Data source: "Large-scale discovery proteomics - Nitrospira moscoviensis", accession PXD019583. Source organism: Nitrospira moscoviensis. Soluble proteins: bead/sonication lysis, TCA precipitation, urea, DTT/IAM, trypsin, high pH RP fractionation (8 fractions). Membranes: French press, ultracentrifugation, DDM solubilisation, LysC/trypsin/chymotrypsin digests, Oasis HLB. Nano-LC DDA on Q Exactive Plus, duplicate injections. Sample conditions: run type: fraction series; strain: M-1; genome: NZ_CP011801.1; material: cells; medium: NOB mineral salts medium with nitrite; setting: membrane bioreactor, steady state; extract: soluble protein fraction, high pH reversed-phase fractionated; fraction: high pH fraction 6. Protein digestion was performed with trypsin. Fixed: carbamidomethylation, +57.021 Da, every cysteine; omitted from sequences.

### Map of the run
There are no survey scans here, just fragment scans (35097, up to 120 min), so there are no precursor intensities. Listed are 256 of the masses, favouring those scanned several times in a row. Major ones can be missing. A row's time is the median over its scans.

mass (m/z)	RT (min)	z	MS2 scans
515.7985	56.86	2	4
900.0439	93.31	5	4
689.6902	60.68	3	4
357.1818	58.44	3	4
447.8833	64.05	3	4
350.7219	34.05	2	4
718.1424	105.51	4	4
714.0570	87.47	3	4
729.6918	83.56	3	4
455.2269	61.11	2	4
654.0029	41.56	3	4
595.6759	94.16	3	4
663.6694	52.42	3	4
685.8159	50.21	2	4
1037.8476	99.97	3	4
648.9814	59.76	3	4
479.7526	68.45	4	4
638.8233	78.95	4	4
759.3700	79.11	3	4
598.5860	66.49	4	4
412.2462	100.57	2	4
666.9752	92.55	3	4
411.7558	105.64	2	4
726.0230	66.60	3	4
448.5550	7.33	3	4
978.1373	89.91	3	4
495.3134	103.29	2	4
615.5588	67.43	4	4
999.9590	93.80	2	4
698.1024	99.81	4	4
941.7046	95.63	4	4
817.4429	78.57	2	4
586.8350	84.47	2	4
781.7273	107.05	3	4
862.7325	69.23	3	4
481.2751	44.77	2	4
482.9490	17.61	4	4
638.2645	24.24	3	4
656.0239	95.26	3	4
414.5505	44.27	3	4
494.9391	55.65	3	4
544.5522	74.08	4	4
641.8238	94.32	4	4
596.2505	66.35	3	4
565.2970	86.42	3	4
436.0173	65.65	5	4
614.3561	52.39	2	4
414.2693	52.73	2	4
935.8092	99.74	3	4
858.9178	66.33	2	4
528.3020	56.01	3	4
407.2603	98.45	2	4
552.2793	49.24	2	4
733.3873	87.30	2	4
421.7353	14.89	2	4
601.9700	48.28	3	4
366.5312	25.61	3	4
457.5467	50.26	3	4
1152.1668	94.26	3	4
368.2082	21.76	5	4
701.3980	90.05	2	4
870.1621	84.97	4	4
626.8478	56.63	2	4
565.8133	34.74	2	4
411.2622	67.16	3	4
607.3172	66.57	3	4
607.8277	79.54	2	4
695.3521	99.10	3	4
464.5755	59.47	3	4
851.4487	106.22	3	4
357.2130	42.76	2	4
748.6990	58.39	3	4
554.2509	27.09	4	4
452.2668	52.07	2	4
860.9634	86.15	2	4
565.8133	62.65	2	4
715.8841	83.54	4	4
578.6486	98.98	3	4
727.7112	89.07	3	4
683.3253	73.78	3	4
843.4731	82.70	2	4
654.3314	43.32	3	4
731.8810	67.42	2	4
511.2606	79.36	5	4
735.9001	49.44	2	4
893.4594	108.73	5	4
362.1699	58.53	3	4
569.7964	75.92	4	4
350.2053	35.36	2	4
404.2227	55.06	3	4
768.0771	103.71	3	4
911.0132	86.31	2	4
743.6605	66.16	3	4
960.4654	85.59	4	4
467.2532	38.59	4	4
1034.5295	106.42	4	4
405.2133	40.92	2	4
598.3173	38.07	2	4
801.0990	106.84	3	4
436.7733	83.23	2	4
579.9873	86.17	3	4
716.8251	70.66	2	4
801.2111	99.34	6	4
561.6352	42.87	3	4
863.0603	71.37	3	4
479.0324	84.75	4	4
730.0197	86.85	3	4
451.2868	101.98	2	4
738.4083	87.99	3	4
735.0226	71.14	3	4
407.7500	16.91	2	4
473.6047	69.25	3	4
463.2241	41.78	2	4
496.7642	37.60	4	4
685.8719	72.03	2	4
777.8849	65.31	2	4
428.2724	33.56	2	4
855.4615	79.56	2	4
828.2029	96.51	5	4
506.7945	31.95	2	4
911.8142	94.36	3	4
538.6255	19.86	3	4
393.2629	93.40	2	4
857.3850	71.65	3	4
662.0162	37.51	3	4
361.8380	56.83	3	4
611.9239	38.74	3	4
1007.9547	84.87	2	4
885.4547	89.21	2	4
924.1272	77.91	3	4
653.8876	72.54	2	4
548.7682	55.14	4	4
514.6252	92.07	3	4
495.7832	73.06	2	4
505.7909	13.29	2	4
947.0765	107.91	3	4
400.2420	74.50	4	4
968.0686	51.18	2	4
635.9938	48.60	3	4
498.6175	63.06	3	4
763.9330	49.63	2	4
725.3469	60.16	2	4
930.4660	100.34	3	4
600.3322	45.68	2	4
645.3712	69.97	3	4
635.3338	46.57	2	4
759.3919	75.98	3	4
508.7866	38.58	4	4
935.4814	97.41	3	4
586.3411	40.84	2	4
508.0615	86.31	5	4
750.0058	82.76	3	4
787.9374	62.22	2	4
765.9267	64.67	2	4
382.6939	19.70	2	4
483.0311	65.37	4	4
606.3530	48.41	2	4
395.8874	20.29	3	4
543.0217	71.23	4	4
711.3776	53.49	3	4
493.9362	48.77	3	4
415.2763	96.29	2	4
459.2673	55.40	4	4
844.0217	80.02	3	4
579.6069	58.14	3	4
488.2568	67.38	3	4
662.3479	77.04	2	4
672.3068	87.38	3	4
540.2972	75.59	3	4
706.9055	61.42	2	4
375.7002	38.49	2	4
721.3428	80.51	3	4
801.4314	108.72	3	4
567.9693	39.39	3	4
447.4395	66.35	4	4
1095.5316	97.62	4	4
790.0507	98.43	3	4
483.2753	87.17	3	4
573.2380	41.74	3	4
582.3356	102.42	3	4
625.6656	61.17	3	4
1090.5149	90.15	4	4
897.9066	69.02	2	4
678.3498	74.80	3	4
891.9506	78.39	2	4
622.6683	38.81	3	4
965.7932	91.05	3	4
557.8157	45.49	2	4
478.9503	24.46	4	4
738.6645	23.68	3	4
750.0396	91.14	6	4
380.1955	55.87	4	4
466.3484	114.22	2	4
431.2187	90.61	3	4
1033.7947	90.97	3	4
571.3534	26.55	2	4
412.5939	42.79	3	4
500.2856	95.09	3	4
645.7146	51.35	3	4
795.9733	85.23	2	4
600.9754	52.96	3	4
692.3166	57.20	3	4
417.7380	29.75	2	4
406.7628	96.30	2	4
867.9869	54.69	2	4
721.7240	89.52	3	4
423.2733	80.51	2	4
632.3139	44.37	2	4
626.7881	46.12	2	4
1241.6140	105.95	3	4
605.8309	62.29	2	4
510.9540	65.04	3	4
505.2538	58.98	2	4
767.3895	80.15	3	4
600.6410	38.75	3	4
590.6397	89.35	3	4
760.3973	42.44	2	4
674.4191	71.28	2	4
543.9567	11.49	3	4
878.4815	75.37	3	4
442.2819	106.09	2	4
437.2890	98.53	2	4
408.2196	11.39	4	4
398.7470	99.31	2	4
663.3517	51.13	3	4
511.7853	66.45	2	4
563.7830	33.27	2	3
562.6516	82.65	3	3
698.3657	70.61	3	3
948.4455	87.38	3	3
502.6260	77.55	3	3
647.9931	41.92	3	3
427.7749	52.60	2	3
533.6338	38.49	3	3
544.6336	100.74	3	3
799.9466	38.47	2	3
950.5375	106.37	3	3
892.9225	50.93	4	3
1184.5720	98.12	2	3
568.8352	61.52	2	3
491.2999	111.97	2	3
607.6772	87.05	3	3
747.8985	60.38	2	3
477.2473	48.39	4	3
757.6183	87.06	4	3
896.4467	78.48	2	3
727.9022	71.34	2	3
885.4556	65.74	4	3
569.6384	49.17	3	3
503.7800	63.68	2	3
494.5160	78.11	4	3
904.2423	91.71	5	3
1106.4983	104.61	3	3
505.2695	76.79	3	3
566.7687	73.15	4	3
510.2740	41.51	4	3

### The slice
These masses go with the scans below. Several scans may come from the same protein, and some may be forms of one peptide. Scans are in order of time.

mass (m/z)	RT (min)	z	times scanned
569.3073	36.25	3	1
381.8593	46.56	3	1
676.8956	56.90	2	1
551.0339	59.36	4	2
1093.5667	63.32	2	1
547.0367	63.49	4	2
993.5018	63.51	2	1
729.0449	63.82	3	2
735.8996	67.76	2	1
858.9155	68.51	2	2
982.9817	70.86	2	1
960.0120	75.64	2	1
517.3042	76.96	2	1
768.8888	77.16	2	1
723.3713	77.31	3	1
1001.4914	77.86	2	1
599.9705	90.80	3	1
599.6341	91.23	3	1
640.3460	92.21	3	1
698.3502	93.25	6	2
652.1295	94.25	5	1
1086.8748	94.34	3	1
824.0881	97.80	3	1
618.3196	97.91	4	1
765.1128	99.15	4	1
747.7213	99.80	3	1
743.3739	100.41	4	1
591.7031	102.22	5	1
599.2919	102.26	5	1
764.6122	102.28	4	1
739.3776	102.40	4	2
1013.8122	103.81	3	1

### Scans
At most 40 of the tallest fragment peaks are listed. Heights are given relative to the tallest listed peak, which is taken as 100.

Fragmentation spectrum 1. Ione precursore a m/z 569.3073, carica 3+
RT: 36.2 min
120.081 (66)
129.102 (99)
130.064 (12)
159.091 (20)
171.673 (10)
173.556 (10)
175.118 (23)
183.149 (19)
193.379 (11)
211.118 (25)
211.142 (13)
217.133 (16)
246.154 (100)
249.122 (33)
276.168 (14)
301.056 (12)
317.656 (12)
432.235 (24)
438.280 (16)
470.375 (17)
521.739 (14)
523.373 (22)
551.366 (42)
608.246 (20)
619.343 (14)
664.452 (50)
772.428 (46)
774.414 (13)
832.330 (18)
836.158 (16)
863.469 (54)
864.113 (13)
Leading candidate: ARPLILPLSHCSDAR (almost certain, 99%)
Fragment assignments: y1 +R = 175.118, y2 +A = 246.154, y5 +CSD = 608.246, y7 +SH = 832.330, y9 2+ +PL = 521.739, b4 = 438.280, b5 +I = 551.366, b6 +L = 664.452, b2-NH3 = 211.118, a5 = 523.373

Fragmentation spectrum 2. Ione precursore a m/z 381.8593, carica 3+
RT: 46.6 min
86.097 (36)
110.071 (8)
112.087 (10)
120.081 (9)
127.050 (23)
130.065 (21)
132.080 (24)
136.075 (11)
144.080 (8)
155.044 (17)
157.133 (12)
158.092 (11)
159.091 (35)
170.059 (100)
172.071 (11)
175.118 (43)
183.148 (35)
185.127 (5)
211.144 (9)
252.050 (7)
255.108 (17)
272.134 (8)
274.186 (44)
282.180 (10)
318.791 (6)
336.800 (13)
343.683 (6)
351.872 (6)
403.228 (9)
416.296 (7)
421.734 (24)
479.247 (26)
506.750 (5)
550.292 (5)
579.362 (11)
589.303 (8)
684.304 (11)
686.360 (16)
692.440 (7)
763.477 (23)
Leading candidate: WDRPWEVR (almost certain, 99%)
Fragment assignments: y1 +R = 175.118, y2 +V = 274.186, y3 +E = 403.228, y4 +W = 589.303, y5 +P = 686.360, y5 2+ = 343.683, y6 2+ +R = 421.734, y7 2+ +D = 479.247, y1-NH3 = 158.092, imm. R-NH3 = 112.087, imm. W = 159.091

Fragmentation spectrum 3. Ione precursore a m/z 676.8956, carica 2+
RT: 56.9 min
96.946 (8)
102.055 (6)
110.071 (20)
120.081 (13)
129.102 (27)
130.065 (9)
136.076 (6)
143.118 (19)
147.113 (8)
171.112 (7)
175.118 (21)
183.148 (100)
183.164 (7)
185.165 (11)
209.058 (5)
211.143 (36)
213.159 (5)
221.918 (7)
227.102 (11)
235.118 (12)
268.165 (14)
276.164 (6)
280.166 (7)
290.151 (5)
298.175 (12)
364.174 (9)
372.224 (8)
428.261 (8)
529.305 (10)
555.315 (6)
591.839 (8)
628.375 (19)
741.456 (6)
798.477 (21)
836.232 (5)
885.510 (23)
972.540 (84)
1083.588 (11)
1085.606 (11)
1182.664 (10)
Leading candidate: GIPISSGIVTGPVR (almost certain, 99%)
Fragment assignments: y1 +R = 175.118, y4 +GPV = 428.261, y5 +T = 529.305, y6 +V = 628.375, y7 +I = 741.456, y8 +G = 798.477, y9 +S = 885.510, y10 +S = 972.540, y12 +PI = 1182.664, y12 2+ = 591.839, b2 +GI = 171.112, b3 +P = 268.165, b6 +ISS = 555.315, a2 = 143.118, internal IP-CO = 183.148, internal IV-CO = 185.165, internal IP = 211.143, internal IV = 213.159, internal PIS-H2O = 280.166, internal PIS = 298.175

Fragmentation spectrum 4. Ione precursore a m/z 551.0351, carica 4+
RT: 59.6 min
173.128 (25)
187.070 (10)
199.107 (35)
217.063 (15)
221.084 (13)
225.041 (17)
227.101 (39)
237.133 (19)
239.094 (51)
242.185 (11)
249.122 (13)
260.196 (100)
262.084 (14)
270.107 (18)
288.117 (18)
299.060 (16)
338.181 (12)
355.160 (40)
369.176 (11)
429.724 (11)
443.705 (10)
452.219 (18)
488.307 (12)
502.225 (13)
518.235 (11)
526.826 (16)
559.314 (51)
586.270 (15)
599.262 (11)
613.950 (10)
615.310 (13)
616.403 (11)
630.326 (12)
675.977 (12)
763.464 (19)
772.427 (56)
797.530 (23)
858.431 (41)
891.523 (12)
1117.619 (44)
Leading candidate: M[+15.9949]NTVHVGETVPEQFKLDLK (highly likely, 90%)
Fragment assignments: y2 +LK = 260.196, y4 +LD = 488.307, y5 +K = 616.403, y6 +F = 763.464, y7 +Q = 891.523, y9 +PE = 1117.619, y9 2+ = 559.314, b2 +M[+15.9949]N = 262.084, b5 +TVH = 599.262, y2-H2O = 242.185, b7-H2O 2+ = 369.176, internal GET-H2O = 270.107, internal GET = 288.117, internal TVH = 338.181, internal PEQ = 355.160, internal PEQF = 502.225, internal PEQFK = 630.326

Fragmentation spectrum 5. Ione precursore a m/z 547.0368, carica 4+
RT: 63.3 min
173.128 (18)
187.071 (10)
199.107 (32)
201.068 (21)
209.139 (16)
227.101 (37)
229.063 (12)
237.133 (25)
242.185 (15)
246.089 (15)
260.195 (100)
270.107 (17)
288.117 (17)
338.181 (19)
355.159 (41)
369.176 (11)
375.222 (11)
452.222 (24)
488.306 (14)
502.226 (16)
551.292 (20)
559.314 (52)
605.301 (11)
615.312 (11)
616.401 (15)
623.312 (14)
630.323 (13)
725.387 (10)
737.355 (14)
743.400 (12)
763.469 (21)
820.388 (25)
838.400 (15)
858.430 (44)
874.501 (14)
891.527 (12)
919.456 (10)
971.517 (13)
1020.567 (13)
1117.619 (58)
Relative to scan 4, this peptide measures about 15.99 Da lighter. Recurring here: that scan's y2, y4, y5, y6, y7, y9 and y9 2+. Moved by the same mass: that scan's b2 to 246.089.
Leading candidate: MNTVHVGETVPEQFKLDLK (almost certain, 99%)
Fragment assignments: y2 +LK = 260.195, y3 +D = 375.222, y4 +L = 488.306, y5 +K = 616.401, y6 +F = 763.469, y7 +Q = 891.527, y8 +E = 1020.567, y9 +P = 1117.619, y9 2+ = 559.314, b2 +MN = 246.089, y2-H2O = 242.185, y7-NH3 = 874.501, y13-H2O 2+ = 743.400, b2-NH3 = 229.063, internal GE = 187.071, internal PE-CO = 199.107, internal VH-CO = 209.139, internal PE = 227.101, internal VH = 237.133, internal GET-H2O = 270.107, internal GET = 288.117, internal TVH = 338.181, internal PEQ = 355.159, internal NTVH = 452.222, internal PEQF = 502.226, internal PEQFK = 630.323

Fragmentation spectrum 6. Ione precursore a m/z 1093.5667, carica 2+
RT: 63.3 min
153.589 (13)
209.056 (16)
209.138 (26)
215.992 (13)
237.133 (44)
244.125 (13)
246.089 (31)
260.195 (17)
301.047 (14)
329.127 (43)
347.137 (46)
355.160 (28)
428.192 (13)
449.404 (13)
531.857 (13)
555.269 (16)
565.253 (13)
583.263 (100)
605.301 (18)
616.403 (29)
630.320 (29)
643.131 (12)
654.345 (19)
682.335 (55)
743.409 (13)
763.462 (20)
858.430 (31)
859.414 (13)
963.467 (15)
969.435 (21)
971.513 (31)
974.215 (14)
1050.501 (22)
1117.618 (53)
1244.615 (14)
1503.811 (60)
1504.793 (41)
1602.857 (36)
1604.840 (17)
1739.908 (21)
Leading candidate: MNTVHVGETVPEQFKLDLK selected as M+1 (almost certain, 99%)
Fragment assignments: y2 +LK = 260.195, y5 +KLD = 616.403, y6 +F = 763.462, y9 +PEQ = 1117.618, y13 = 1503.811, y14 +V = 1602.857, y15 +H = 1739.908, b2 +MN = 246.089, b3 +T = 347.137, b5 +VH = 583.263, b6 +V = 682.335, b9 +GET = 969.435, b17 2+ = 963.467, y13-H2O 2+ = 743.409, b3-H2O = 329.127, b4-H2O = 428.192, b5-H2O = 565.253, b10-H2O = 1050.501, a5 = 555.269, internal VH-CO = 209.138, internal VH = 237.133, internal PEQ = 355.160, internal PEQFK = 630.320

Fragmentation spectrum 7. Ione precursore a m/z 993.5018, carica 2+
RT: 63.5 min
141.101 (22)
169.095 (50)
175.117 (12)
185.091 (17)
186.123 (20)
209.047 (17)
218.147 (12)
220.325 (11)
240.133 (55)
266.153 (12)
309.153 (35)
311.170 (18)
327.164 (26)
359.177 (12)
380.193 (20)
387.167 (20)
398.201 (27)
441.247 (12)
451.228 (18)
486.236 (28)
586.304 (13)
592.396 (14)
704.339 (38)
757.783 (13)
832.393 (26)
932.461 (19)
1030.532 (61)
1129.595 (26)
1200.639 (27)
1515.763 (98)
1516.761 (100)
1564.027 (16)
Leading candidate: SAAPAAPSMAVVVQPTMEAR selected as M+2 (highly likely, 90%)
Fragment assignments: y1 +R = 175.117, y6 = 704.339, y7 +Q = 832.393, y9 +VV = 1030.532, y10 +V = 1129.595, y11 +A = 1200.639, y14 +PSM = 1515.763, b4 = 327.164, b5 +A = 398.201, b4-H2O = 309.153, b5-H2O = 380.193, b6-H2O = 451.228, internal AP-CO = 141.101, internal AP = 169.095, internal PS = 185.091, internal AAP = 240.133, internal AAPA = 311.170, internal APSM = 387.167, internal PSMAV = 486.236, y14 13C = 1516.761

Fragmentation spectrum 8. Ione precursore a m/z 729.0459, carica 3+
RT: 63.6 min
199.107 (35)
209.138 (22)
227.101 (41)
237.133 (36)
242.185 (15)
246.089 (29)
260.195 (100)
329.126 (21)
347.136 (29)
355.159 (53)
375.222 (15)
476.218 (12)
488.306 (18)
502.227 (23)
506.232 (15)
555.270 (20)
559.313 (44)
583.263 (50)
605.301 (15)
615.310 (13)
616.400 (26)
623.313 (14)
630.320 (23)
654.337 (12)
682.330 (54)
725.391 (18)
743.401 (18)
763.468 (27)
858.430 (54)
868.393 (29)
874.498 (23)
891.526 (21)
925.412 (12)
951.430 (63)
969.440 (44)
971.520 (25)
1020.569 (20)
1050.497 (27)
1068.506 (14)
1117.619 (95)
The same neutral mass as scan 5, at another charge and at about the same time. Recurring here: scan 5's y3, y4, y5, y6, y7, y8, y9 and y9 2+.
Leading candidate: MNTVHVGETVPEQFKLDLK (almost certain, 99%)
Fragment assignments: y2 +LK = 260.195, y3 +D = 375.222, y4 +L = 488.306, y5 +K = 616.400, y6 +F = 763.468, y7 +Q = 891.526, y8 +E = 1020.569, y9 +P = 1117.619, y9 2+ = 559.313, b2 +MN = 246.089, b3 +T = 347.136, b5 +VH = 583.263, b6 +V = 682.330, b8 +GE = 868.393, b9 +T = 969.440, b10 +V = 1068.506, y2-H2O = 242.185, y7-NH3 = 874.498, y13-H2O 2+ = 743.401, b3-H2O = 329.126, b9-H2O = 951.430, b9-H2O 2+ = 476.218, b10-H2O = 1050.497, a5 = 555.270, a6 = 654.337, internal PE-CO = 199.107, internal VH-CO = 209.138, internal PE = 227.101, internal VH = 237.133, internal PEQ = 355.159, internal PEQF = 502.227, internal PEQFK = 630.320

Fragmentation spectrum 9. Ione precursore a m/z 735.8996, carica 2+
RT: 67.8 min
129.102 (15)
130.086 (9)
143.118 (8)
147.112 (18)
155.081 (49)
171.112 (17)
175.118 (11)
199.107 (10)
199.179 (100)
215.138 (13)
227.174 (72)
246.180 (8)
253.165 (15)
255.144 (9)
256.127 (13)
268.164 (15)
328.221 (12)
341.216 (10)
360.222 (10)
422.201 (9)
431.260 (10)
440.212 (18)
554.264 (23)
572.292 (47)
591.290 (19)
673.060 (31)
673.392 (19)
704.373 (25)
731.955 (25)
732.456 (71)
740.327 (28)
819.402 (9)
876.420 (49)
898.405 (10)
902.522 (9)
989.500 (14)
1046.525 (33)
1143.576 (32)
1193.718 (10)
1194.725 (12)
Leading candidate: LITPGLGDLCANVK (almost certain, 99%)
Fragment assignments: y1 +K = 147.112, y2 +V = 246.180, y3 +N = 360.222, y4 +A = 431.260, y5 +C = 591.290, y6 +L = 704.373, y7 +D = 819.402, y8 +G = 876.420, y9 +L = 989.500, y10 +G = 1046.525, y11 +P = 1143.576, y11 2+ = 572.292, b2 +LI = 227.174, b3 +T = 328.221, y1-H2O = 129.102, y1-NH3 = 130.086, a2 = 199.179, internal GL-CO = 143.118, internal PG = 155.081, internal GL = 171.112, internal TP = 199.107, internal IT = 215.138, internal TPG = 256.127, internal PGL = 268.164, internal PGLGD = 440.212

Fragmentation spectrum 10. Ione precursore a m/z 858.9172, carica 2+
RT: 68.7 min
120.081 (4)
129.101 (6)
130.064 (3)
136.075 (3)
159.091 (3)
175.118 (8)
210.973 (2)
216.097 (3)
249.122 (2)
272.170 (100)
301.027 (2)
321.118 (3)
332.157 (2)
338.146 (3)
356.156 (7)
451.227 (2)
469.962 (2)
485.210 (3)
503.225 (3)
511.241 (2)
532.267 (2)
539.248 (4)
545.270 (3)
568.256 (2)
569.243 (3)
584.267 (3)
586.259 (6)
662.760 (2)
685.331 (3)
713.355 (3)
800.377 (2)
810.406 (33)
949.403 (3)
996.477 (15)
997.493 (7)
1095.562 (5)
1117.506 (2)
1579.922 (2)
Leading candidate: SAGGTFTVWPPAASDPR (almost certain, 99%)
Fragment assignments: y1 +R = 175.118, y2 +P = 272.170, y5 +ASD = 545.270, y7 +PA = 713.355, y8 +P = 810.406, y9 +W = 996.477, y10 +V = 1095.562, b3 +SAG = 216.097, b5-H2O = 356.156, b6-H2O = 503.225, internal TF = 249.122, imm. F = 120.081, imm. W = 159.091

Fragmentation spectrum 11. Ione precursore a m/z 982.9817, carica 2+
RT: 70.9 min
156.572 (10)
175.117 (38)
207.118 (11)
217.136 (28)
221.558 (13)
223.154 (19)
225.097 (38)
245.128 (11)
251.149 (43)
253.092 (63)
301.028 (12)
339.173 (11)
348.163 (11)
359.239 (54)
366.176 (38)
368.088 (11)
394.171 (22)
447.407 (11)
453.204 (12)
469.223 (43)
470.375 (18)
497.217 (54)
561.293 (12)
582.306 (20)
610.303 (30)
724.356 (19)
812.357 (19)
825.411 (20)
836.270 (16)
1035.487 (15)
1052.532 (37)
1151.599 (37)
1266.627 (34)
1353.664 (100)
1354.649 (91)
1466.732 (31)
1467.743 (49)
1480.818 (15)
Leading candidate: unidentified

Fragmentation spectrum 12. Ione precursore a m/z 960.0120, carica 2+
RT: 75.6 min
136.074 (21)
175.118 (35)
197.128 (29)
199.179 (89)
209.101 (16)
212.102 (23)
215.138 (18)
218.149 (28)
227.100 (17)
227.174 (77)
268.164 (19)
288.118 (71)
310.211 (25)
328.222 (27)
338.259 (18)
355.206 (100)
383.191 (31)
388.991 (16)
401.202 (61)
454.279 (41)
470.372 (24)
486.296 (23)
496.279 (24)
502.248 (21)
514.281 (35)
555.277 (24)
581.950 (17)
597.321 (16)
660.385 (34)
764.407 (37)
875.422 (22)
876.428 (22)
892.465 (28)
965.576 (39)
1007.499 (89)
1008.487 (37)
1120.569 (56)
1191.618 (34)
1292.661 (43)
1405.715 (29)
Leading candidate: ILTADLTAIN[+0.9840]QYFVHAK (highly likely, 95%)
Fragment assignments: y2 +AK = 218.149, y3 +H = 355.206, y4 +V = 454.279, y6 +YF = 764.407, y7 +Q = 892.465, y8 +N[+0.9840] = 1007.499, y9 +I = 1120.569, y10 +A = 1191.618, y11 +T = 1292.661, b2 +IL = 227.174, b3 +T = 328.222, b5 +AD = 514.281, b3-H2O = 310.211, b5-H2O = 496.279, a2 = 199.179, internal LT-H2O = 197.128, internal HA = 209.101, internal LT = 215.138, internal TAD = 288.118, internal LTAD = 401.202, imm. Y = 136.074

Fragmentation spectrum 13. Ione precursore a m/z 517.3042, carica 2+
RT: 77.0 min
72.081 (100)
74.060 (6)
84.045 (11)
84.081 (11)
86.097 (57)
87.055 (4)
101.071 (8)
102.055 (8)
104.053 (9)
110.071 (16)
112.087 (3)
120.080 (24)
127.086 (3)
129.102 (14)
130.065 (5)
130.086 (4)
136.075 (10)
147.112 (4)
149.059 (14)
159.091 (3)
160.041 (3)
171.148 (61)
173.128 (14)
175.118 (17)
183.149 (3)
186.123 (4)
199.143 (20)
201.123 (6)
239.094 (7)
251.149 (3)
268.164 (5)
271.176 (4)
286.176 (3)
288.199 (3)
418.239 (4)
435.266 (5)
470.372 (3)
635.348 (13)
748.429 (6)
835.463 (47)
Leading candidate: VVSLAEFLR (almost certain, 99%)
Fragment assignments: y1 +R = 175.118, y2 +L = 288.199, y3 +F = 435.266, y5 +AE = 635.348, y6 +L = 748.429, y7 +S = 835.463, y7 2+ = 418.239, b2 +VV = 199.143, b3 +S = 286.176, y2-NH3 = 271.176, b3-H2O = 268.164, a2 = 171.148, internal SL-CO = 173.128, internal SL = 201.123, imm. V = 72.081, imm. E-H2O = 84.045, imm. L/I = 86.097, imm. E = 102.055, imm. R-NH3 = 112.087, imm. F = 120.080

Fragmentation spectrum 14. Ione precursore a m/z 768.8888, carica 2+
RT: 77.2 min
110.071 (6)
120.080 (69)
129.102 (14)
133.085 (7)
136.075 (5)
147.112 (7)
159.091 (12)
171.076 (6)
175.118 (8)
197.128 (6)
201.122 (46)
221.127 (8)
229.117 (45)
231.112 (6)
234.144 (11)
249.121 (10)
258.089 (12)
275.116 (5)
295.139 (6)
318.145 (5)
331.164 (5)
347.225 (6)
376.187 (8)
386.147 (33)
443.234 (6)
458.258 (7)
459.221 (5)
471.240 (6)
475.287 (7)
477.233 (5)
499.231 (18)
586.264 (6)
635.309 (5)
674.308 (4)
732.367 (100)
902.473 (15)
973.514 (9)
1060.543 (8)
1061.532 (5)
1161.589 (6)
Leading candidate: DLFTSAGIPCQLSK (almost certain, 99%)
Fragment assignments: y1 +K = 147.112, y2 +S = 234.144, y3 +L = 347.225, y4 +Q = 475.287, y6 +PC = 732.367, y9 +AGI = 973.514, y10 +S = 1060.543, y11 +T = 1161.589, b2 +DL = 229.117, b3 +F = 376.187, b4 +T = 477.233, b6 +SA = 635.309, y1-H2O = 129.102, y4-NH3 = 458.258, y8-NH3 2+ = 443.234, b4-H2O = 459.221, b7-H2O = 674.308, a2 = 201.122, internal FT-CO = 221.127, internal FT-H2O = 231.112, internal FT = 249.121, internal PC = 258.089, internal PCQ = 386.147, internal IPCQ = 499.231, internal PCQLS = 586.264, imm. F = 120.080

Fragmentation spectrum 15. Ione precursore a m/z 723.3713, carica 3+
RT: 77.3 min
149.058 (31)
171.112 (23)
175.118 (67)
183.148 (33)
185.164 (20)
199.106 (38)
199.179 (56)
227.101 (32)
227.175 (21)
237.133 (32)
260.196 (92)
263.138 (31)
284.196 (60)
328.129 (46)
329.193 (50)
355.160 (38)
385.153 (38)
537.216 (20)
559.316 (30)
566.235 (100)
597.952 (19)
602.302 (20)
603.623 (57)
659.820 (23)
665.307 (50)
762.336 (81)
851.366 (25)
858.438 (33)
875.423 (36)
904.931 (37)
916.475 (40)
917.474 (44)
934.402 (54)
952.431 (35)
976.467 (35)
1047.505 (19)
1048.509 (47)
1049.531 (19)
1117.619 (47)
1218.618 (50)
Leading candidate: MN[-17.0265]TVHVGETVPEQFKLDLK (less likely, 35%)
Fragment assignments: y2 +LK = 260.196, y9 = 1117.619, y9 2+ = 559.316, b5 = 566.235, b6 +V = 665.307, b8 +GE = 851.366, b9 +T = 952.431, b9-H2O = 934.402, internal PEQ = 355.160

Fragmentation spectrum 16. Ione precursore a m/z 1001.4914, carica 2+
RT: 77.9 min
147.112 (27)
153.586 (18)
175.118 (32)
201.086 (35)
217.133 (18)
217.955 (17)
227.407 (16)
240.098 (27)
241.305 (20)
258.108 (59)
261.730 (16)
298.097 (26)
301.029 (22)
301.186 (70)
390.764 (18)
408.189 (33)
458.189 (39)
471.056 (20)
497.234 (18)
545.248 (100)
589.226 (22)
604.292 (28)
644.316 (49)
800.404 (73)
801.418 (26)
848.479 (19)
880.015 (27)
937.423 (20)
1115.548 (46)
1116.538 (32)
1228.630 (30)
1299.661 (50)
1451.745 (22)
Leading candidate: AEQEMLALLSDGVVHCTK selected as M+1 (almost certain, 99%)
Fragment assignments: y1 +K = 147.112, y3 +CT = 408.189, y4 +H = 545.248, y5 +V = 644.316, y7 +GV = 800.404, y10 +LSD = 1115.548, y11 +L = 1228.630, y12 +A = 1299.661, b2 +AE = 201.086, b4 +QE = 458.189, b5 +M = 589.226, internal EQ-H2O = 240.098, internal EQ = 258.108, internal HC = 298.097

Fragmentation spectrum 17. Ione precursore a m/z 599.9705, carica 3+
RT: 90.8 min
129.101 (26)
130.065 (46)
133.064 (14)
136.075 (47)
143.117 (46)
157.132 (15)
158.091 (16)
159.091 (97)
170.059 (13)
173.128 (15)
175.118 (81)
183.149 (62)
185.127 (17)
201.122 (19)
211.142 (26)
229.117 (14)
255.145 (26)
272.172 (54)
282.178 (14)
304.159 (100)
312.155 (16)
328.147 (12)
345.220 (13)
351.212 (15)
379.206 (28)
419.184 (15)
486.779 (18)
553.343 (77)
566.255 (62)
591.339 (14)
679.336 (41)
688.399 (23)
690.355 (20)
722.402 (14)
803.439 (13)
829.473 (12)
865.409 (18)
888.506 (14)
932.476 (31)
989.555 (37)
Leading candidate: ALGHPVDLEWLFDER selected as M+1 (almost certain, 99%)
Fragment assignments: y1 +R = 175.118, y2 +E = 304.159, y3 +D = 419.184, y4 +F = 566.255, y5 +L = 679.336, y6 +W = 865.409, b2 +AL = 185.127, b4 +GH = 379.206, b7 +PVD = 690.355, b8 +L = 803.439, b9 +E = 932.476, y1-NH3 = 158.091, a2 = 157.132, a4 = 351.212, internal DL-CO = 201.122, internal DL = 229.117, internal PVD = 312.155, imm. W = 159.091

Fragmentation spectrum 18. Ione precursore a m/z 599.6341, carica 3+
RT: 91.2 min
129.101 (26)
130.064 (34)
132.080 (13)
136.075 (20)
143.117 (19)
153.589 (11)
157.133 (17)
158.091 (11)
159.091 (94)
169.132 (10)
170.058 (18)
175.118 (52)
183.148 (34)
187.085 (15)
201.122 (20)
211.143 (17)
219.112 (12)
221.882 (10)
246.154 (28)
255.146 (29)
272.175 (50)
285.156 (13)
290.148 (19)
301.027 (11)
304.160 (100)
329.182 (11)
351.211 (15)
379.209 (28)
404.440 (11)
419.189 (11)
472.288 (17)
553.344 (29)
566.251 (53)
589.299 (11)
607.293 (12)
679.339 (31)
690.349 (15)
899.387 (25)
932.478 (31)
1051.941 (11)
Leading candidate: ALGHPVDLEWLFDER (almost certain, 99%)
Fragment assignments: y1 +R = 175.118, y2 +E = 304.160, y3 +D = 419.189, y4 +F = 566.251, y5 +L = 679.339, b4 = 379.209, b7 +PVD = 690.349, b9 +LE = 932.478, y1-NH3 = 158.091, a2 = 157.133, a4 = 351.211, imm. W = 159.091

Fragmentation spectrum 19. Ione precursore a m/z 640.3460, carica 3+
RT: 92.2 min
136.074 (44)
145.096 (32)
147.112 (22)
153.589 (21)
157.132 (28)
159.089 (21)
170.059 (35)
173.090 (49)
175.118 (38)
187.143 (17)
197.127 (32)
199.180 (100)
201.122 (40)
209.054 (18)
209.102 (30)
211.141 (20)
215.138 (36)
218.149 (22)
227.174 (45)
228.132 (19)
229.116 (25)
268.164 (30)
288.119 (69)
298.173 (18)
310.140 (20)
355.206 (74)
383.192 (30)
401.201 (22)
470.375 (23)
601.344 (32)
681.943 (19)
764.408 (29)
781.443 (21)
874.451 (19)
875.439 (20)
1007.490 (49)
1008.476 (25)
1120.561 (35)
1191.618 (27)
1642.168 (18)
Same neutral mass as scan 12, in a different charge state, but 17 min later. Shared peaks include scan 12's b2, y2, y3, y6, y8 and y10.
Leading candidate: ILTADLTAIN[+0.9840]QYFVHAK (highly likely, 95%)
Fragment assignments: y1 +K = 147.112, y2 +A = 218.149, y3 +H = 355.206, y5 +FV = 601.344, y6 +Y = 764.408, y8 +N[+0.9840]Q = 1007.490, y10 +AI = 1191.618, b2 +IL = 227.174, y2-NH3 = 201.122, y7-NH3 = 875.439, b8-H2O = 781.443, a2 = 199.180, internal TA-CO = 145.096, internal TA = 173.090, internal LT-CO = 187.143, internal LT-H2O = 197.127, internal HA = 209.102, internal LT = 215.138, internal DL = 229.116, internal TAD = 288.119, internal LTAD = 401.201, imm. Y = 136.074

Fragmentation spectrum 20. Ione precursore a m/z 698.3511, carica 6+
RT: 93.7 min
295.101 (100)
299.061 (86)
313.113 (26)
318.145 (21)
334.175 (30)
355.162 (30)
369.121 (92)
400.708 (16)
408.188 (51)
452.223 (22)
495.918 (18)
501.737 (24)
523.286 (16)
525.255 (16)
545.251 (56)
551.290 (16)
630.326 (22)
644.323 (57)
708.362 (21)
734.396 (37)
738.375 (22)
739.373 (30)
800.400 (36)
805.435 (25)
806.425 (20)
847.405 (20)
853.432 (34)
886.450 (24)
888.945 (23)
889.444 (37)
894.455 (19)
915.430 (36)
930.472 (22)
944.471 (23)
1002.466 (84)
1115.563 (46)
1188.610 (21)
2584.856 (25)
Leading candidate: MNTVHVGETVPEQFKLDLKAEQEM[+15.9949]LALLSDGVVHCTK selected as M+2 (about even, 45%); or M[+15.9949]NTVHVGETVPEQFKLDLKAEQEMLALLSDGVVHCTK selected as M+2 (less likely, 10%)
Fragment assignments for the first candidate: y3 +CTK = 408.188, y4 +H = 545.251, y5 +V = 644.323, y7 +GV = 800.400, y7 2+ = 400.708, y8 +D = 915.430, y9 +S = 1002.466, y9 2+ = 501.737, y10 +L = 1115.563, internal PEQ = 355.162, internal NTVH = 452.223, internal PEQFK = 630.326

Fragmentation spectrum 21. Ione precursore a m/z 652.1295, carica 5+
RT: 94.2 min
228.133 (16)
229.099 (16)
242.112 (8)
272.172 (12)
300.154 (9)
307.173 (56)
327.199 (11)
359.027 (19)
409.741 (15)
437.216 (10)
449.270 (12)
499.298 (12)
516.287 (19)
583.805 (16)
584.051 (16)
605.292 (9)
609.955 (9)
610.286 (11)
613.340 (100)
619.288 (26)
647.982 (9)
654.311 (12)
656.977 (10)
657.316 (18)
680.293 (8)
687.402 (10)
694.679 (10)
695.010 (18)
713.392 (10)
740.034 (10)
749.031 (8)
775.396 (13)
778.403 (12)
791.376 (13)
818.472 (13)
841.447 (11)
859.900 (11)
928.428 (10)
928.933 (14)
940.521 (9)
Leading candidate: ERSIDEM[+15.9949]KDADELIGHILYLEGVPNVQR selected as M+1 (more likely than not, 65%)
Fragment assignments: y4 = 516.287, y5 +P = 613.340, y5 2+ = 307.173, b15 2+ = 859.900, b16 2+ +H = 928.428, b16 3+ = 619.288, b17 3+ +I = 656.977, b18 3+ +L = 694.679, b19 3+ +Y = 749.031, internal LEG = 300.154, b17 3+ 13C = 657.316, b18 3+ 13C = 695.010, b16 2+ 13C = 928.933

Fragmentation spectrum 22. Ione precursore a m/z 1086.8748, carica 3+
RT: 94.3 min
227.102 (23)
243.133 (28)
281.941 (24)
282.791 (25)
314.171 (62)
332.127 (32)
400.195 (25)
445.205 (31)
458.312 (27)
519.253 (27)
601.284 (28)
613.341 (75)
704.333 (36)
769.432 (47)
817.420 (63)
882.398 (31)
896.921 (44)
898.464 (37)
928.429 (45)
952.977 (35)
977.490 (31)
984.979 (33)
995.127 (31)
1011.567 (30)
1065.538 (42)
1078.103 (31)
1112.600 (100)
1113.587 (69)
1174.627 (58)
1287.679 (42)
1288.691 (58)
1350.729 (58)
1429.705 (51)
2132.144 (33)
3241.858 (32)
Leading candidate: ERSIDEM[+15.9949]KDADELIGHILYLEGVPNVQR selected as M+3 (highly likely, 90%)
Fragment assignments: y5 = 613.341, y7 +GV = 769.432, y8 +E = 898.464, y9 +L = 1011.567, y10 +Y = 1174.627, b5 = 601.284, b16 2+ = 928.429, b17 2+ +I = 984.979

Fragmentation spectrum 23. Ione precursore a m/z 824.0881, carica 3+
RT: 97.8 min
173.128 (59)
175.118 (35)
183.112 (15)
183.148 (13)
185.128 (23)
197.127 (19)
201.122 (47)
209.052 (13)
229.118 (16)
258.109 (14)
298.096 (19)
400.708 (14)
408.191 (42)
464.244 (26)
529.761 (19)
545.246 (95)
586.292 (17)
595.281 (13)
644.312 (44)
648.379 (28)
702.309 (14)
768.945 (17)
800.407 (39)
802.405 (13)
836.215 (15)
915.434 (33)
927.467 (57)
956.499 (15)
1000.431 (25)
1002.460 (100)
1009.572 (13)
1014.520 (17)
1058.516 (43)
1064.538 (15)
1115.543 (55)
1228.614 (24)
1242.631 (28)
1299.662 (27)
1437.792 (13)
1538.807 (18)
Leading candidate: LDLKAEQEMLALLSDGVVHCTK (almost certain, 99%)
Fragment assignments: y3 +CTK = 408.191, y4 +H = 545.246, y5 +V = 644.312, y7 +GV = 800.407, y7 2+ = 400.708, y8 +D = 915.434, y9 +S = 1002.460, y10 +L = 1115.543, y11 +L = 1228.614, y12 +A = 1299.662, b2 +LD = 229.118, b8 = 927.467, b8 2+ = 464.244, b9 +M = 1058.516, b9 2+ = 529.761, b10 2+ +L = 586.292, b11 +A = 1242.631, b14-NH3 = 1538.807, a2 = 201.122, internal LA = 185.128, internal EQ = 258.109, internal HC = 298.096

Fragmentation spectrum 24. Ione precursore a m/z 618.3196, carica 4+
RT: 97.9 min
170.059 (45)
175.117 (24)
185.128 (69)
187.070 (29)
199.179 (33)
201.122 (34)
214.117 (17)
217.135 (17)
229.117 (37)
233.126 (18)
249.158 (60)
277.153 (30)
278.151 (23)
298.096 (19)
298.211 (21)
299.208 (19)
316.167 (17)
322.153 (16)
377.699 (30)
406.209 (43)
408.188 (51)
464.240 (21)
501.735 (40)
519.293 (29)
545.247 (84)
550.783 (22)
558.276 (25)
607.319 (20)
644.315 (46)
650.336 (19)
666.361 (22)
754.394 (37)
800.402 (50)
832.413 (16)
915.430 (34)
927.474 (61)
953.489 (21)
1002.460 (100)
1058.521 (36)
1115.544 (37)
The same neutral mass as scan 23, at another charge and at about the same time. Recurring here: scan 23's b9, y3, y4, y5, y7, y8, y9 and y10.
Leading candidate: LDLKAEQEMLALLSDGVVHCTK (almost certain, 99%)
Fragment assignments: y3 +CTK = 408.188, y4 +H = 545.247, y5 +V = 644.315, y7 +GV = 800.402, y8 +D = 915.430, y9 +S = 1002.460, y9 2+ = 501.735, y10 +L = 1115.544, y10 2+ = 558.276, y12 2+ +AL = 650.336, b2 +LD = 229.117, b8 = 927.474, b8 2+ = 464.240, b9 +M = 1058.521, a2 = 201.122, internal LA = 185.128, internal HC = 298.096, internal LAL = 298.211, internal MLA = 316.167

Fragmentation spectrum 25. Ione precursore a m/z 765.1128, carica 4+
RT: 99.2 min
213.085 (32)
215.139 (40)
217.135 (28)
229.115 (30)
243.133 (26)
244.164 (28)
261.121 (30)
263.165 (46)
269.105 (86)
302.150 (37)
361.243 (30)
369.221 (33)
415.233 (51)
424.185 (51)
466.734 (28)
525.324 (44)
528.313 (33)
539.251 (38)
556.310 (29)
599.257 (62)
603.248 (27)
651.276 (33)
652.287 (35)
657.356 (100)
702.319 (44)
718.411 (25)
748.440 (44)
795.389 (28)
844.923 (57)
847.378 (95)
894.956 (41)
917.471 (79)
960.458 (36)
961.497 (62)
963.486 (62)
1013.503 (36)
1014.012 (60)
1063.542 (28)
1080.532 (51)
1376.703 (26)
Leading candidate: unknown

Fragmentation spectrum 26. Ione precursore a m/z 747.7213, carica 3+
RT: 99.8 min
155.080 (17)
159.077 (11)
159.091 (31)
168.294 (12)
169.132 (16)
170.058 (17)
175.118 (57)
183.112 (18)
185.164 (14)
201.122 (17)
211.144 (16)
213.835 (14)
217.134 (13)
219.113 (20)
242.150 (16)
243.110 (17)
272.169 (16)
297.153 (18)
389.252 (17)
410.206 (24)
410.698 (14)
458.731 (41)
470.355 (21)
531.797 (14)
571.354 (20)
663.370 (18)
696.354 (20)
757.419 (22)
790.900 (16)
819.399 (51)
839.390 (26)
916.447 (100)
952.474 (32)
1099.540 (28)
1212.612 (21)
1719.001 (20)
Leading candidate: KFEDGVYIFILPPSMDTLR (highly likely, 90%)
Fragment assignments: y1 +R = 175.118, y3 +TL = 389.252, y7 = 819.399, y7 2+ = 410.206, y8 +P = 916.447, y8 2+ = 458.731, b7 = 839.390, b8 +I = 952.474, b9 +F = 1099.540, b10 +I = 1212.612, b11 2+ +L = 663.370, internal LP = 211.144

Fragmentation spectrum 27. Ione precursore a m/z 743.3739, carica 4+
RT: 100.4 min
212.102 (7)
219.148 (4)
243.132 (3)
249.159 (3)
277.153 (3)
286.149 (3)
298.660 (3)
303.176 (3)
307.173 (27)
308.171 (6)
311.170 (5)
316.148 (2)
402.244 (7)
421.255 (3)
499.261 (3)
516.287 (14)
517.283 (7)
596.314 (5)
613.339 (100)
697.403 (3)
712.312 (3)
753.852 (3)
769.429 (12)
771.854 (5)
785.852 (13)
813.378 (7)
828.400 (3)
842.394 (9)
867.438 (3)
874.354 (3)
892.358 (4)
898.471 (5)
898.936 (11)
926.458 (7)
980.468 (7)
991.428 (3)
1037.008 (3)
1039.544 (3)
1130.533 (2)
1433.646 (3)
Leading candidate: SIDEM[+15.9949]KDADELIGHILYLEGVPNVQR (highly likely, 90%)
Fragment assignments: y2 +QR = 303.176, y3 +V = 402.244, y4 +N = 516.287, y5 +P = 613.339, y5 2+ = 307.173, y7 +GV = 769.429, y8 +E = 898.471, b3 +SID = 316.148, b13 = 1433.646, b14 2+ +H = 785.852, b15 2+ +I = 842.394, b16 2+ +L = 898.936, b17 2+ +Y = 980.468, b18 2+ +L = 1037.008, y2-NH3 = 286.149, y4-NH3 = 499.261, y5-NH3 = 596.314, y5-NH3 2+ = 298.660, internal PN = 212.102, internal EL = 243.132, internal LY-CO = 249.159, internal LY = 277.153, internal IGH = 308.171, internal VPN = 311.170, internal LIGH = 421.255

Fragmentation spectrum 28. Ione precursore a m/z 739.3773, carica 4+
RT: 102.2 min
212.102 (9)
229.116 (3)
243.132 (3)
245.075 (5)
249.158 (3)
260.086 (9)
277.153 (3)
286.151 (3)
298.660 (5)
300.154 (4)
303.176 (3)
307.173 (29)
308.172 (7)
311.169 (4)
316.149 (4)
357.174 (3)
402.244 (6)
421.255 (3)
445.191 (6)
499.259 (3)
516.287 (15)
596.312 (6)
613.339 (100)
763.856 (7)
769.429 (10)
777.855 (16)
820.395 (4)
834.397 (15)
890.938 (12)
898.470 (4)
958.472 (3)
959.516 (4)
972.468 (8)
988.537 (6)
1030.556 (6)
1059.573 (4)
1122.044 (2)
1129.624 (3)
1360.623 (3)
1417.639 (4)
Against scan 27, this peptide measures about 15.99 Da lighter. The peaks in common include that scan's b3, y2, y3, y4, y5, y5 2+, y7 and y8. Shifted by that mass, divided by the ion's charge: that scan's b13 to 1417.639, b14 2+ to 777.855, b15 2+ to 834.397, b16 2+ to 890.938, b17 2+ to 972.468.
Leading candidate: SIDEMKDADELIGHILYLEGVPNVQR (almost certain, 99%)
Fragment assignments: y2 +QR = 303.176, y3 +V = 402.244, y4 +N = 516.287, y5 +P = 613.339, y5 2+ = 307.173, y7 +GV = 769.429, y8 +E = 898.470, b3 +SID = 316.149, b4 +E = 445.191, b12 = 1360.623, b13 +G = 1417.639, b14 2+ +H = 777.855, b15 2+ +I = 834.397, b16 2+ +L = 890.938, b17 2+ +Y = 972.468, b20 2+ +LEG = 1122.044, y2-NH3 = 286.151, y4-NH3 = 499.259, y5-NH3 = 596.312, y5-NH3 2+ = 298.660, y19-H2O 2+ = 1059.573, internal PN = 212.102, internal ID = 229.116, internal EL = 243.132, internal DE = 245.075, internal LY-CO = 249.158, internal LY = 277.153, internal LEG = 300.154, internal IGH = 308.172, internal VPN = 311.169, internal LIGH = 421.255
Probable co-eluting peptide: SGDVEMLQDLVAAATNDALRK, 3+, precursor 739.71. Ions: b3 = 260.086, y9 = 959.516, y10 = 1030.556, y11 = 1129.624

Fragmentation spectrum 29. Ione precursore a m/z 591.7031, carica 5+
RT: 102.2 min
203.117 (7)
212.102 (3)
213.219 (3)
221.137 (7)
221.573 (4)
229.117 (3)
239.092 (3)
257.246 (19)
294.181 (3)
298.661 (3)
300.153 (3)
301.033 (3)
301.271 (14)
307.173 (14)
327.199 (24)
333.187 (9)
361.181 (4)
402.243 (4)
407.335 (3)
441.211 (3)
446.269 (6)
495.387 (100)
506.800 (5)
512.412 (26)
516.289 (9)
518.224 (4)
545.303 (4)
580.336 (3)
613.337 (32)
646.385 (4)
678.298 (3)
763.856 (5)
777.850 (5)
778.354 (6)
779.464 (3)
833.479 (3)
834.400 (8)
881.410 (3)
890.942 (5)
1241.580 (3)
The same neutral mass as scan 28, in a different charge state and at about the same time. Shared peaks include that scan's b14 2+, b15 2+, b16 2+, y3, y4, y5 and y5 2+.
Leading candidate: SIDEMKDADELIGHILYLEGVPNVQR (about even, 60%)
Fragment assignments: y3 +VQR = 402.243, y4 +N = 516.289, y5 +P = 613.337, y5 2+ = 307.173, b14 2+ = 777.850, b15 2+ +I = 834.400, b16 2+ +L = 890.942, y5-NH3 2+ = 298.661, internal LEG = 300.153, b14 2+ 13C = 778.354

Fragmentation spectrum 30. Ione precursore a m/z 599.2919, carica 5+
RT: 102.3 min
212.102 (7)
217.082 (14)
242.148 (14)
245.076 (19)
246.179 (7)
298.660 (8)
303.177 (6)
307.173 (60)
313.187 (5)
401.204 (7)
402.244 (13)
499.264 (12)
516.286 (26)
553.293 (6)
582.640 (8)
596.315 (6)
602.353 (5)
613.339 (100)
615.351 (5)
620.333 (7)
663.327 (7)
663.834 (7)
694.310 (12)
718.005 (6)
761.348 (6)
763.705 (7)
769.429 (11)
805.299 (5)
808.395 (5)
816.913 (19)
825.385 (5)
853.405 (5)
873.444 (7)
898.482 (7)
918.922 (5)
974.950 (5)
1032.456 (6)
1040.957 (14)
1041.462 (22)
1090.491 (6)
Leading candidate: SIDEMKDADELIGHILYLEGVPNVQR and a calcium ion in place of two protons (+37.947 Da), position not fixed by the fragments (about even, 40%)
Fragment assignments: y2 +QR = 303.177, y3 +V = 402.244, y4 +N = 516.286, y5 +P = 613.339, y5 2+ = 307.173, y7 +GV = 769.429, y11 2+ = 663.327, y14 2+ +GHI = 816.913, y15 2+ +I = 873.444, y15 3+ = 582.640, y16 3+ +L = 620.333, y20 3+ = 763.705, y4-NH3 = 499.264, y5-NH3 = 596.315, y5-NH3 2+ = 298.660, y14-NH3 2+ = 808.395, b15-H2O 2+ = 825.385, internal PN = 212.102, internal DE-CO = 217.082, internal DE = 245.076, y11 2+ 13C = 663.834

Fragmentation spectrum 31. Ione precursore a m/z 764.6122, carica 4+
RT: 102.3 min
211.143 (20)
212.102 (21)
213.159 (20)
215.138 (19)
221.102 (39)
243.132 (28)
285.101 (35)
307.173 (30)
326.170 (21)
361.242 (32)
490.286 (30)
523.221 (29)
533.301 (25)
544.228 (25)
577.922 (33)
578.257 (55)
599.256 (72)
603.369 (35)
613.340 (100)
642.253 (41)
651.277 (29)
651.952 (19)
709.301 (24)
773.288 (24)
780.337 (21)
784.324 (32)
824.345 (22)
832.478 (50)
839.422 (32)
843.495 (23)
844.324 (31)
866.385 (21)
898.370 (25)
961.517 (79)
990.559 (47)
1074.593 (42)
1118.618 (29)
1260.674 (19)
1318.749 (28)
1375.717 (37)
Leading candidate: HM[+15.9949]LEDMAKDVDEHIDWIETQLETIK (almost certain, 99%)
Fragment assignments: y3 +TIK = 361.242, y4 +E = 490.286, y5 +L = 603.369, y7 +TQ = 832.478, y8 +E = 961.517, y9 +I = 1074.593, y10 +W = 1260.674, y11 +D = 1375.717, b2 +HM[+15.9949] = 285.101, b5 +LED = 642.253, b6 +M = 773.288, b7 +A = 844.324, b9 2+ +KD = 544.228, b11 2+ +VD = 651.277, b13 2+ +EH = 784.324, b13 3+ = 523.221, b15 2+ +ID = 898.370, b15 3+ = 599.256, b2-CH4SO = 221.102, b5-CH4SO = 578.257, internal TI = 215.138, internal LE = 243.132

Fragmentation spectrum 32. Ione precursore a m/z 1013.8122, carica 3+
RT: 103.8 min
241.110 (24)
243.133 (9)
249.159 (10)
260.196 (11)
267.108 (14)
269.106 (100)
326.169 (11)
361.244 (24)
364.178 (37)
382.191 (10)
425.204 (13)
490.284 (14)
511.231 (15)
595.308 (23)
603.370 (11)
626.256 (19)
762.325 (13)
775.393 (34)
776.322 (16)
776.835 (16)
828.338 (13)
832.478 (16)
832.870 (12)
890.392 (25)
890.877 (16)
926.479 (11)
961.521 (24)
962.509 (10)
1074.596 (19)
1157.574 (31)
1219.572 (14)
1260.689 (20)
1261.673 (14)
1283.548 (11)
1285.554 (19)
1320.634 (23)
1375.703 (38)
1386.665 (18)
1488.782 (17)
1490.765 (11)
Against scan 31, the neutral mass is about 16.00 Da lighter. Shared peaks include that scan's y3, y4, y5, y7, y8, y9, y10 and y11. Moved by the same mass, divided by the ion's charge: scan 31's b5 to 626.256, b7 to 828.338, b13 2+ to 776.322.
Leading candidate: HMLEDMAKDVDEHIDWIETQLETIK (almost certain, 99%)
Fragment assignments: y2 +IK = 260.196, y3 +T = 361.244, y4 +E = 490.284, y5 +L = 603.370, y7 +TQ = 832.478, y8 +E = 961.521, y9 +I = 1074.596, y10 +W = 1260.689, y11 +D = 1375.703, y12 +I = 1488.782, b2 +HM = 269.106, b3 +L = 382.191, b4 +E = 511.231, b5 +D = 626.256, b7 +MA = 828.338, b11 = 1285.554, b13 2+ +EH = 776.322, b14 2+ +I = 832.870, b15 2+ +D = 890.392, y22-H2O 2+ = 1320.634, b3-H2O = 364.178, a2 = 241.110, internal LE = 243.133, internal EH = 267.108

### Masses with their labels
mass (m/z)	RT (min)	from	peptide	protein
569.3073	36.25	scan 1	ARPLILPLSHCSDAR	ppsA
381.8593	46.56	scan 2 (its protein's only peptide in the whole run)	WDRPWEVR	Lipoprotein (A0A0K2G9A4) (rests on one peptide)
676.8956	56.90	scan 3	GIPISSGIVTGPVR	ppsA
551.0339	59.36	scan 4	M[+15.9949]NTVHVGETVPEQFKLDLK	bfrB
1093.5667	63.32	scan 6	MNTVHVGETVPEQFKLDLK selected as M+1	bfrB
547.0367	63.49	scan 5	MNTVHVGETVPEQFKLDLK	bfrB
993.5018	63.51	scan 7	SAAPAAPSMAVVVQPTMEAR selected as M+2	ppsA
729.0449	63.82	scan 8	MNTVHVGETVPEQFKLDLK	bfrB
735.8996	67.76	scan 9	LITPGLGDLCANVK	2-dehydropantoate 2-reductase (A0A0K2GDD7)
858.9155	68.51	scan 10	SAGGTFTVWPPAASDPR	2-dehydropantoate 2-reductase (A0A0K2GDD7)
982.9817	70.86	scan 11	not assigned	-
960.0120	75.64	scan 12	ILTADLTAIN[+0.9840]QYFVHAK	bfrB
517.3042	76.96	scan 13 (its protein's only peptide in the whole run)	VVSLAEFLR	Putative Cation efflux system protein CzcB (A0A0K2GH59) (rests on one peptide)
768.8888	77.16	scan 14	DLFTSAGIPCQLSK	2-dehydropantoate 2-reductase (A0A0K2GDD7)
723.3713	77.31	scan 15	MN[-17.0265]TVHVGETVPEQFKLDLK (only a guess)	bfrB, if the peptide is right
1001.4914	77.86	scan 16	AEQEMLALLSDGVVHCTK selected as M+1	bfrB
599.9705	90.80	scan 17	ALGHPVDLEWLFDER selected as M+1	ppsA
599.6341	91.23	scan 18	ALGHPVDLEWLFDER	ppsA
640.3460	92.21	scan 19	ILTADLTAIN[+0.9840]QYFVHAK	bfrB
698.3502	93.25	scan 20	MNTVHVGETVPEQFKLDLKAEQEM[+15.9949]LALLSDGVVHCTK selected as M+2 (only a guess)	bfrB, if the peptide is right
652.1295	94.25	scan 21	ERSIDEM[+15.9949]KDADELIGHILYLEGVPNVQR selected as M+1 (uncertain)	bfrB, if the peptide is right
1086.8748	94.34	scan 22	ERSIDEM[+15.9949]KDADELIGHILYLEGVPNVQR selected as M+3	bfrB
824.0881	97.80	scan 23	LDLKAEQEMLALLSDGVVHCTK	bfrB
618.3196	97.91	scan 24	LDLKAEQEMLALLSDGVVHCTK	bfrB
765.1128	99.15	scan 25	not assigned	-
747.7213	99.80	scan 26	KFEDGVYIFILPPSMDTLR	gmk
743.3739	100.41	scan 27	SIDEM[+15.9949]KDADELIGHILYLEGVPNVQR	bfrB
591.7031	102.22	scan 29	SIDEMKDADELIGHILYLEGVPNVQR (uncertain)	bfrB, if the peptide is right
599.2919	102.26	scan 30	SIDEMKDADELIGHILYLEGVPNVQR + a calcium ion in place of two protons (+37.947 Da) (site open) (only a guess)	bfrB, if the peptide is right
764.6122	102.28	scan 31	HM[+15.9949]LEDMAKDVDEHIDWIETQLETIK	bfrB
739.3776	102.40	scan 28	SIDEMKDADELIGHILYLEGVPNVQR	bfrB
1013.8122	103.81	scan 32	HMLEDMAKDVDEHIDWIETQLETIK	bfrB

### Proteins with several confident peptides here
- Scans 1, 3, 7, 17 and 18: 4 peptides of Phosphoenolpyruvate synthase (ppsA, A0A0K2G7D9). These scans cover residues 2-16, 165-184, 289-303 and 771-784 of its 876 residues.
- Scans 4, 5, 6, 8, 12, 16, 19, 22, 23, 24, 27, 28, 31 and 32: 7 peptides of Bacterioferritin (bfrB, A0A0K2G8K8). These scans cover residues 14-30, 46-110 and 118-142 of its 158 residues. Scans 15, 20, 21, 29 and 30 may belong here too.
- Scans 9, 10 and 14: 3 peptides of 2-dehydropantoate 2-reductase (NITMOv2_2466, A0A0K2GDD7). These scans cover residues 48-64, 163-176 and 412-425 of its 450 residues.